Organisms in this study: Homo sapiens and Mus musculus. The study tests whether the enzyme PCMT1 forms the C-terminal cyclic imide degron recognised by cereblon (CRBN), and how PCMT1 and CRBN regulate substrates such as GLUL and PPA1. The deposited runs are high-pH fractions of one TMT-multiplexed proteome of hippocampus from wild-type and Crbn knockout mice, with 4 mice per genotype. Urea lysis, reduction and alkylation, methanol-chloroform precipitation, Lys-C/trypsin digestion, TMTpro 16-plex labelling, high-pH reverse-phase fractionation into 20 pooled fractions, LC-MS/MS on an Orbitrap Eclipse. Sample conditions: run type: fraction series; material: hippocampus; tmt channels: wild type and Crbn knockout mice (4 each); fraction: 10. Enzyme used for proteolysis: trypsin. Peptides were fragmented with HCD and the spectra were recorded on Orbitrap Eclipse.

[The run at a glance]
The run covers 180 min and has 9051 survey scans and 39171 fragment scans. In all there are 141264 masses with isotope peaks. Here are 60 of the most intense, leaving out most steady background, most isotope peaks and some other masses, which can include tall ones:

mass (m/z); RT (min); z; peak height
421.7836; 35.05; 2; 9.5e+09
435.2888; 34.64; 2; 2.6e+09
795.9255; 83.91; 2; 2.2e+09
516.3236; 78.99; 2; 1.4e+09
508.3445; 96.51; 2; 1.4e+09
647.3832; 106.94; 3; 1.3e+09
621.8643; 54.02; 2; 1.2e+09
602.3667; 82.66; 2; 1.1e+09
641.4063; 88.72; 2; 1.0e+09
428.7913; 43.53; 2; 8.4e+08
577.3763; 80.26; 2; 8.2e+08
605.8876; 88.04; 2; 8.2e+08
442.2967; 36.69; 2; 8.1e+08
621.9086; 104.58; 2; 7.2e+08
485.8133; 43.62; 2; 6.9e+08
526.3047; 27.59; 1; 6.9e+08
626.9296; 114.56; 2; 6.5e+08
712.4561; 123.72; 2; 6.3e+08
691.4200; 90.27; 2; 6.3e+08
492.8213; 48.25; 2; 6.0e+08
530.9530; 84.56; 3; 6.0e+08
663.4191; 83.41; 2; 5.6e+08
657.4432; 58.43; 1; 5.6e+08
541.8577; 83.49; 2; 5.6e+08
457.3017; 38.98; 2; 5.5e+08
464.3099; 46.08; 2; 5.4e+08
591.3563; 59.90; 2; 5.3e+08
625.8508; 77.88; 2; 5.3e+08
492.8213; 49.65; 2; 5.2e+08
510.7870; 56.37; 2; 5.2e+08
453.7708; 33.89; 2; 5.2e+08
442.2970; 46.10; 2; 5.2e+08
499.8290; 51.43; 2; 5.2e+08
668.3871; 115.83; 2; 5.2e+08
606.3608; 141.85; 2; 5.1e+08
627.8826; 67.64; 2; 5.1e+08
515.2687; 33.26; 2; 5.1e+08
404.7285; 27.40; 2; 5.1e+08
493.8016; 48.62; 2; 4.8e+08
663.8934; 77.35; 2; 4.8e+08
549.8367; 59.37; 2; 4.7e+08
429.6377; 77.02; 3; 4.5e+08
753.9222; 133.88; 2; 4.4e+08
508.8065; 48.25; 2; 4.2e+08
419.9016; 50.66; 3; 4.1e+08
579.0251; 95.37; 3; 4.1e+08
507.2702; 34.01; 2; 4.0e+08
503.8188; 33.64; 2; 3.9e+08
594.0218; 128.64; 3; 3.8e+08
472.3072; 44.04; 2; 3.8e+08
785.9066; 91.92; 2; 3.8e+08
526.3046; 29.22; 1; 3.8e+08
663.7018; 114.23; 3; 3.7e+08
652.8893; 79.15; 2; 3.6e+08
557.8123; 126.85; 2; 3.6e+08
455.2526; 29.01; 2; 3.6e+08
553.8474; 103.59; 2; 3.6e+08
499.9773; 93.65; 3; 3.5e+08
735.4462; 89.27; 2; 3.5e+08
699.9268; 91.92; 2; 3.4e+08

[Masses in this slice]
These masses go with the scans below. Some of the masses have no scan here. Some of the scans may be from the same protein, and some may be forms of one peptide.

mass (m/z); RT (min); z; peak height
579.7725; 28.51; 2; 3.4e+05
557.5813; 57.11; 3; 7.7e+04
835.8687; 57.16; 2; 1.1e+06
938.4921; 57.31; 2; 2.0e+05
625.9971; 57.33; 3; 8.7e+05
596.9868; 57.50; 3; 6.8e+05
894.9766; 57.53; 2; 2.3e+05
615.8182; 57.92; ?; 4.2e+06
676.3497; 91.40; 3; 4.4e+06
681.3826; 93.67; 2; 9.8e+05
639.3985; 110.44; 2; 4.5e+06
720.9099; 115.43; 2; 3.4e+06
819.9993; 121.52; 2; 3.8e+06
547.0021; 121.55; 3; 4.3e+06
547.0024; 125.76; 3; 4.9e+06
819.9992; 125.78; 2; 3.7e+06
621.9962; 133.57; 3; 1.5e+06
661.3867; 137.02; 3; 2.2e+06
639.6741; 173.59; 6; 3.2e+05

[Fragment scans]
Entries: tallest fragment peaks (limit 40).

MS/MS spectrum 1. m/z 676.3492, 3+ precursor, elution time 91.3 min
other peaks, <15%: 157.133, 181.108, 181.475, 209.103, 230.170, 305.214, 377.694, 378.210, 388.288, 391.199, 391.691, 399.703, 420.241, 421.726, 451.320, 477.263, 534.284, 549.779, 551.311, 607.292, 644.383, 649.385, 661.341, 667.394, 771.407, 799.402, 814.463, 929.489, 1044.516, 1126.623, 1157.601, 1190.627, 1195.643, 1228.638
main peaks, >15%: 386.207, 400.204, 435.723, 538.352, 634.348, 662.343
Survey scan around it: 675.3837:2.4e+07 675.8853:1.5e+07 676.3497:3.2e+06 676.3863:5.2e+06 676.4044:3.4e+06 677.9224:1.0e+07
Marked peaks:
mz,ion
451.320,y1 +K(tmtpro)
538.352,y2 +S
667.394,y3 +E
814.463,y4 +F
929.489,y5 +D
1044.516,y6 +D
1157.601,y7 +I
1228.638,y8 +A
420.241,b1 +(tmtpro)-N(deam)
477.263,b2 +G
534.284,b3 +G
662.343,b4 +Q
799.402,b5 +H
400.204,b5^2
435.723,b6^2 +A
549.779,b8^2 +ID
607.292,b9^2 +D
649.385,y3-H2O
391.199,b5-H2O^2
391.691,b5-NH3^2
634.348,a4
771.407,a5
181.108,internal HA-CO
209.103,internal HA
305.214,intact tag
Candidates: {"(tmtpro)-N(deam)GGQHAIDDFESK(tmtpro)": "99%"}

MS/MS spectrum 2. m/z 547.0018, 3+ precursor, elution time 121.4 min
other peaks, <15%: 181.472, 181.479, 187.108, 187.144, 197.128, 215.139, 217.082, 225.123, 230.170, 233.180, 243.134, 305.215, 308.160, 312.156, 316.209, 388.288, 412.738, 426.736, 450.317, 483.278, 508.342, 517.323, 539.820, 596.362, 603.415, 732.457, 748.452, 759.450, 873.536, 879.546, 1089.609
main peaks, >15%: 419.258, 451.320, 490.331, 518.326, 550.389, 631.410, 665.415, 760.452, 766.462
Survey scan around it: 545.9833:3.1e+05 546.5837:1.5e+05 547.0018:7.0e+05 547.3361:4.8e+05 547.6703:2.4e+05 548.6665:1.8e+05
Marked peaks:
mz,ion
451.320,y1 +K(tmtpro)
550.389,y2 +V
665.415,y3 +D
766.462,y4 +T
879.546,y5 +L
419.258,b1 +(tmtpro)-N
518.326,b2 +V
631.410,b3 +L
760.452,b4 +E
873.536,b5 +L
1089.609,b7 +TD
748.452,y4-H2O
490.331,a2
603.415,a3
732.457,a4
187.144,internal LT-CO
197.128,internal LT-H2O
215.139,internal LT
217.082,internal TD
225.123,internal LE-H2O
243.134,internal LE
305.215,intact tag
Candidates: {"(tmtpro)-NVLELTDVK(tmtpro)": "99%"}

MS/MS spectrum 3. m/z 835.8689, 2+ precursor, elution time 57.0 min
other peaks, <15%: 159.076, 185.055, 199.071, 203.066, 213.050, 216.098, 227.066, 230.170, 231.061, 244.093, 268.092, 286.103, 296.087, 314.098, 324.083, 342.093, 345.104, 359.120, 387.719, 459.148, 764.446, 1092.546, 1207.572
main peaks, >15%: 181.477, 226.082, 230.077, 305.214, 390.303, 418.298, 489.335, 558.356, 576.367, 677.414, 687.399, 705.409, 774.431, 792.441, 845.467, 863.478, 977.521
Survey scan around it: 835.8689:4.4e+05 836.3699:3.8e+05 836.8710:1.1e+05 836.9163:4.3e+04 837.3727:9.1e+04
Marked peaks:
mz,ion
418.298,b1 +(tmtpro)-L
489.335,b2 +A
576.367,b3 +S
705.409,b4 +E
792.441,b5 +S
863.478,b6 +A
977.521,b7 +N
1092.546,b8 +D
1207.572,b9 +D
203.066,y2-H2O
558.356,b3-H2O
687.399,b4-H2O
774.431,b5-H2O
845.467,b6-H2O
390.303,a1
677.414,a4
764.446,a5
159.076,internal AS
216.098,internal NE-CO
226.082,internal NE-H2O
230.077,internal ND
231.061,internal DD
244.093,internal NE
345.104,internal NDD
359.120,internal DNE
459.148,internal NDDN
305.214,intact tag
Candidates: {"(tmtpro)-LASESANDDNEDS": "99%"}

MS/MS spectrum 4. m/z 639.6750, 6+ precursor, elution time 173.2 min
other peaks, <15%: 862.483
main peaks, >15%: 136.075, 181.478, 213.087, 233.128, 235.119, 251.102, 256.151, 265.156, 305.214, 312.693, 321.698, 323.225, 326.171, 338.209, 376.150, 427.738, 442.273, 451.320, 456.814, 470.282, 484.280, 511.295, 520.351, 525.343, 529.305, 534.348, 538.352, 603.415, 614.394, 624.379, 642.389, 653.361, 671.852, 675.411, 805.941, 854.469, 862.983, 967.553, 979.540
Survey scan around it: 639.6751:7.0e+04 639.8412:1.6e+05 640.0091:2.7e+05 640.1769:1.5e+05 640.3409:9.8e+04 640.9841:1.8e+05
Marked peaks:
mz,ion
451.320,y1 +K(tmtpro)
538.352,y2 +S
675.411,y3 +H
338.209,y3^2
805.941,y11^2
862.483,y12^2 +I
979.540,y14^2 +PH
653.361,y14^3
442.273,b1 +(tmtpro)-H
529.305,b2 +S
265.156,b2^2
642.389,b3 +L
321.698,b3^2
854.469,b5 +PD
427.738,b5^2
967.553,b6 +L
484.280,b6^2
671.852,b9^2 +PYD
511.295,b2-H2O
256.151,b2-H2O^2
624.379,b3-H2O
312.693,b3-H2O^2
614.394,a3
213.087,internal PD
235.119,internal PH
326.171,internal LPD
376.150,internal PYD
136.075,imm. Y
305.214,intact tag
862.983,y12^2 13C
Candidates: {"(tmtpro)-HSLPDLPYDYGALEPHINAQIMQLHHSK(tmtpro)": "90%"}

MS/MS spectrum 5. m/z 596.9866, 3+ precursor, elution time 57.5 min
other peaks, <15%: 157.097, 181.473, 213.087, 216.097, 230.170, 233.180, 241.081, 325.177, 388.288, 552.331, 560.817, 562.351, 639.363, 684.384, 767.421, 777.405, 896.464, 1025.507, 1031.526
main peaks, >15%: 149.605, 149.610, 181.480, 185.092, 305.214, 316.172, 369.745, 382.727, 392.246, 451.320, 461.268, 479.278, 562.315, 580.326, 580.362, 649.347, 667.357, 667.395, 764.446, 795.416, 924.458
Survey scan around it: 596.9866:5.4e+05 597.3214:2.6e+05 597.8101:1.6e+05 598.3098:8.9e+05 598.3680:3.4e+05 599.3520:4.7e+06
Marked peaks:
mz,ion
451.320,y1 +K(tmtpro)
580.362,y2 +E
667.395,y3 +S
764.446,y4 +P
382.727,y4^2
392.246,b1 +(tmtpro)-S
479.278,b2 +S
580.326,b3 +T
667.357,b4 +S
795.416,b5 +Q
924.458,b6 +E
1025.507,b7 +T
562.351,y2-H2O
461.268,b2-H2O
562.315,b3-H2O
649.347,b4-H2O
777.405,b5-H2O
552.331,a3
639.363,a4
767.421,a5
896.464,a6
157.097,internal PS-CO
185.092,internal PS
216.097,internal SQ
305.214,intact tag
Candidates: {"(tmtpro)-SSTSQETPSEK(tmtpro)": "99%"}

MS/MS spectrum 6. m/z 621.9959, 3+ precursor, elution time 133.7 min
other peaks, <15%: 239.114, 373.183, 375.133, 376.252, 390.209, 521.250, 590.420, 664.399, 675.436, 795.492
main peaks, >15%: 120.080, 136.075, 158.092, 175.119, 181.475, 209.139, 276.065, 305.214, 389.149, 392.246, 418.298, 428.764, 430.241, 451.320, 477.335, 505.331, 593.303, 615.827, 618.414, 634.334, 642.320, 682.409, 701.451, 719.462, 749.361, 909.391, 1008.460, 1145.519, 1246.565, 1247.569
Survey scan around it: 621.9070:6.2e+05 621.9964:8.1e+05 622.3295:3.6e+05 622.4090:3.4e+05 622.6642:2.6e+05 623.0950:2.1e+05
Marked peaks:
mz,ion
175.119,y1 +R
390.209,y4 +SGA
521.250,y5 +M
634.334,y6 +L
749.361,y7 +D
909.391,y8 +C(cam)
1008.460,y9 +V
1145.519,y10 +H
1246.565,y11 +T
392.246,b1 +(tmtpro)-S
505.331,b2 +L
618.414,b3 +I
719.462,b4 +T
428.764,b5^2 +H
615.827,b8^2 +VC(cam)D
158.092,y1-NH3
373.183,y4-NH3
701.451,b4-H2O
477.335,a2
590.420,a3
239.114,internal TH
276.065,internal C(cam)D
375.133,internal VC(cam)D
389.149,internal C(cam)DL
305.214,intact tag
1247.569,y11 13C
Candidates: {"(tmtpro)-SLITHVC(cam)DLMSGAR": "99%"}

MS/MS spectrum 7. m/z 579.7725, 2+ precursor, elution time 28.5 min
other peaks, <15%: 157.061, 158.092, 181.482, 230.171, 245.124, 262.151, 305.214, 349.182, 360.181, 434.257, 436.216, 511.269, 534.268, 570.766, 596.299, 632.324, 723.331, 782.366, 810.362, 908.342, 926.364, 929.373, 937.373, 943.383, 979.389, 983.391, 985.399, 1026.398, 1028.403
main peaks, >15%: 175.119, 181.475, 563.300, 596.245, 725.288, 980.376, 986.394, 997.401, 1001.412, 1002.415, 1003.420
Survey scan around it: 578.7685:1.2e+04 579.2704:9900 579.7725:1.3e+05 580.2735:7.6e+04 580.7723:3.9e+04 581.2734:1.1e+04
Marked peaks:
mz,ion
175.119,y1 +R
262.151,y2 +S
349.182,y3 +S
436.216,y4 +S
596.245,y5 +C(cam)
725.288,y6 +E
434.257,b1 +(tmtpro)-E
563.300,b2 +E
723.331,b3 +C(cam)
810.362,b4 +S
158.092,y1-NH3
245.124,y2-NH3
782.366,a4
570.766,precursor-H2O^2
305.214,intact tag
Candidates: {"(tmtpro)-EEC(cam)SSSR": "99%"}

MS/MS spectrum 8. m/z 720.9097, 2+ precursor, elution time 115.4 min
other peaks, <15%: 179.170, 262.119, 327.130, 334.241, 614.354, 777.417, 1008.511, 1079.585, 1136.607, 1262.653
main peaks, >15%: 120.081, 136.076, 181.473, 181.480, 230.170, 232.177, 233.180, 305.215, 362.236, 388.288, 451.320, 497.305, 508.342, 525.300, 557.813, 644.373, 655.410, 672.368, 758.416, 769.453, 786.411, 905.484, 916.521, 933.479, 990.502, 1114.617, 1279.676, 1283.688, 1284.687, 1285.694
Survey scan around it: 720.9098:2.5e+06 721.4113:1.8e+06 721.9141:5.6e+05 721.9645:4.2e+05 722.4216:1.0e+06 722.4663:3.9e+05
Marked peaks:
mz,ion
451.320,y1 +K(tmtpro)
508.342,y2 +G
655.410,y3 +F
769.453,y4 +N
916.521,y5 +F
1079.585,y6 +Y
362.236,b1 +(tmtpro)-G
525.300,b2 +Y
672.368,b3 +F
786.411,b4 +N
933.479,b5 +F
990.502,b6 +G
334.241,a1
497.305,a2
644.373,a3
758.416,a4
905.484,a5
262.119,internal FN
120.081,imm. F
136.076,imm. Y
305.215,intact tag
Candidates: {"(tmtpro)-GYFNFGK(tmtpro)": "99%"}

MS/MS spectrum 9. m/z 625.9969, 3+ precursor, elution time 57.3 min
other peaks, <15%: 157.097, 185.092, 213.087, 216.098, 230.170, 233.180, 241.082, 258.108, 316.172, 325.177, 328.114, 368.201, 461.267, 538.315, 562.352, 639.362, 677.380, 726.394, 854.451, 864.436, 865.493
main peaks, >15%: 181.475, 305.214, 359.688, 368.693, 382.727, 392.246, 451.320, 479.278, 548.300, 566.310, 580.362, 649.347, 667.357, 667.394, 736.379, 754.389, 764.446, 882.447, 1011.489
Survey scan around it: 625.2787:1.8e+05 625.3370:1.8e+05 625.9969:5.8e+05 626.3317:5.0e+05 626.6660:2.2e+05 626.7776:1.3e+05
Compared with scan 5, this peptide measures about 87.03 Da heavier. The peaks in common include that scan's b1, b2, y1, y2, y3, y4 and y4^2. Moved by the same mass: scan 5's b3 to 667.357 (b4 here), b4 to 754.389 (b5 here), b5 to 882.447 (b6 here), b6 to 1011.489 (b7 here).
Marked peaks:
mz,ion
451.320,y1 +K(tmtpro)
580.362,y2 +E
667.394,y3 +S
764.446,y4 +P
382.727,y4^2
865.493,y5 +T
392.246,b1 +(tmtpro)-S
479.278,b2 +S
566.310,b3 +S
667.357,b4 +T
754.389,b5 +S
882.447,b6 +Q
1011.489,b7 +E
562.352,y2-H2O
461.267,b2-H2O
548.300,b3-H2O
649.347,b4-H2O
736.379,b5-H2O
864.436,b6-H2O
538.315,a3
639.362,a4
726.394,a5
854.451,a6
157.097,internal PS-CO
185.092,internal PS
216.098,internal SQ
258.108,internal QE
305.214,intact tag
Candidates: {"(tmtpro)-SSSTSQETPSEK(tmtpro)": "99%"}

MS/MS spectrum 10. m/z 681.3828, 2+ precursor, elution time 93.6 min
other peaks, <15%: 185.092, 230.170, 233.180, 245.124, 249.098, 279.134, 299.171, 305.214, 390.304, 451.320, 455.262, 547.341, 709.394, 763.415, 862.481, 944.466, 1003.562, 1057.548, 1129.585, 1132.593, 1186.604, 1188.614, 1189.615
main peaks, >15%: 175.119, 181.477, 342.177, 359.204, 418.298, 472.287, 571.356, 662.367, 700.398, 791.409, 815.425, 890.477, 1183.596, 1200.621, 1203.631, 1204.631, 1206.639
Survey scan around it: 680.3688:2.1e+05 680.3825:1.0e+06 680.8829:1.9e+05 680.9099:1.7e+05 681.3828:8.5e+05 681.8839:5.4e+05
Marked peaks:
mz,ion
175.119,y1 +R
359.204,y3 +PS
472.287,y4 +L
571.356,y5 +V
700.398,y6 +E
815.425,y7 +D
944.466,y8 +E
418.298,b1 +(tmtpro)-L
547.341,b2 +E
662.367,b3 +D
791.409,b4 +E
890.477,b5 +V
1003.562,b6 +L
245.124,y2-NH3
342.177,y3-NH3
455.262,y4-NH3
390.304,a1
763.415,a4
862.481,a5
185.092,internal PS
305.214,intact tag
Candidates: {"(tmtpro)-LEDEVLPSR": "99%"}

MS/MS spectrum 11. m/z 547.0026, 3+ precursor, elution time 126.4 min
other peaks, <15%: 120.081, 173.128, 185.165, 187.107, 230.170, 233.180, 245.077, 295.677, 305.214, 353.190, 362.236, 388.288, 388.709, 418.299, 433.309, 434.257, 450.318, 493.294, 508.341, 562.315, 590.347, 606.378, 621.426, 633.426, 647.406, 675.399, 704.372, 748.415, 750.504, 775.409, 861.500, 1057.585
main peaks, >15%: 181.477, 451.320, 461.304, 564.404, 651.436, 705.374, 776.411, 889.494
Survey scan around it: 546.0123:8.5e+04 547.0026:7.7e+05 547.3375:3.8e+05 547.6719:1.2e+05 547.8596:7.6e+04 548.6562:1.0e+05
Marked peaks:
mz,ion
451.320,y1 +K(tmtpro)
564.404,y2 +L
651.436,y3 +S
750.504,y4 +V
362.236,b1 +(tmtpro)-G
461.304,b2 +V
590.347,b3 +E
705.374,b4 +D
776.411,b5 +A
889.494,b6 +L
633.426,y3-H2O
1057.585,b8-H2O
433.309,a2
748.415,a5
861.500,a6
187.107,internal VS
245.077,internal ED
305.214,intact tag
Candidates: {"(tmtpro)-GVEDALVSLK(tmtpro)": "99%"}

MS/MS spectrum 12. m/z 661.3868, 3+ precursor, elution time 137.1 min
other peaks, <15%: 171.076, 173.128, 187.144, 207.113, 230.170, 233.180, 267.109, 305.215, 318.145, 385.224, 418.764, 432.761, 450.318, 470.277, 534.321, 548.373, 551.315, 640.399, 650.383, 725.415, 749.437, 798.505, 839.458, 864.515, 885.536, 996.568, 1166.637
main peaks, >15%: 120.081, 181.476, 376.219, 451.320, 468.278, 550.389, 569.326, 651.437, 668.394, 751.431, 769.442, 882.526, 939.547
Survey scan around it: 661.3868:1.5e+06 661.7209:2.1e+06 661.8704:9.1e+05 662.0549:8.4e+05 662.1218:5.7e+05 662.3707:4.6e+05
Marked peaks:
mz,ion
451.320,y1 +K(tmtpro)
550.389,y2 +V
651.437,y3 +T
798.505,y4 +F
885.536,y5 +S
468.278,b1 +(tmtpro)-Y
569.326,b2 +T
668.394,b3 +V
769.442,b4 +T
882.526,b5 +L
939.547,b6 +G
996.568,b7 +G
551.315,b2-H2O
650.383,b3-H2O
751.431,b4-H2O
864.515,b5-H2O
1166.637,b9-H2O
640.399,a3
120.081,imm. F
305.215,intact tag
Candidates: {"(tmtpro)-YTVTLGGTSFTVK(tmtpro)": "99%"}

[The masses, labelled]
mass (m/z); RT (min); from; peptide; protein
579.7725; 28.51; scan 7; (tmtpro)-EEC(cam)SSSR; Hdac6
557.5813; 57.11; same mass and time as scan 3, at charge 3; (tmtpro)-LASESANDDNEDS; Hdgfl2
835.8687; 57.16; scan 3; (tmtpro)-LASESANDDNEDS; Hdgfl2
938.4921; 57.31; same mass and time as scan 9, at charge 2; (tmtpro)-SSSTSQETPSEK(tmtpro); Fam210a
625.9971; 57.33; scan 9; (tmtpro)-SSSTSQETPSEK(tmtpro); Fam210a
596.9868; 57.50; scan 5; (tmtpro)-SSTSQETPSEK(tmtpro); Fam210a
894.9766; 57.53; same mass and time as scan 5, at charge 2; (tmtpro)-SSTSQETPSEK(tmtpro); Fam210a
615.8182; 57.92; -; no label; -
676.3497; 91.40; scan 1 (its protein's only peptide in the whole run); (tmtpro)-N(deam)GGQHAIDDFESK(tmtpro); Wipf3 (rests on one peptide)
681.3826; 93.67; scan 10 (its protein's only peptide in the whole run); (tmtpro)-LEDEVLPSR; Ankle2 (rests on one peptide)
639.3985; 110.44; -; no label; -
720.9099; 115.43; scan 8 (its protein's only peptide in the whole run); (tmtpro)-GYFNFGK(tmtpro); Tmem87a (rests on one peptide)
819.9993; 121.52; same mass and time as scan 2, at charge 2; (tmtpro)-NVLELTDVK(tmtpro); Ptprs
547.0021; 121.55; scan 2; (tmtpro)-NVLELTDVK(tmtpro); Ptprs
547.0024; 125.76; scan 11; (tmtpro)-GVEDALVSLK(tmtpro); Grin2a
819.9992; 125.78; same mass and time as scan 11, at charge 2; (tmtpro)-GVEDALVSLK(tmtpro); Grin2a
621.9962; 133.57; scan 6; (tmtpro)-SLITHVC(cam)DLMSGAR; Grin2a
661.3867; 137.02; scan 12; (tmtpro)-YTVTLGGTSFTVK(tmtpro); Fam210a
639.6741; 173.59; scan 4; (tmtpro)-HSLPDLPYDYGALEPHINAQIMQLHHSK(tmtpro); Sod2

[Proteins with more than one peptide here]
- Scans 5, 9 and 12: 3 peptides of Protein FAM210A (Fam210a, Q8BGY7). These scans cover residues 98-109 and 203-215 of its 273 residues.
- Scans 6 and 11: 2 peptides of Glutamate receptor ionotropic, NMDA 2A (Grin2a, P35436). These scans cover residues 81-94 and 712-721 of its 1464 residues.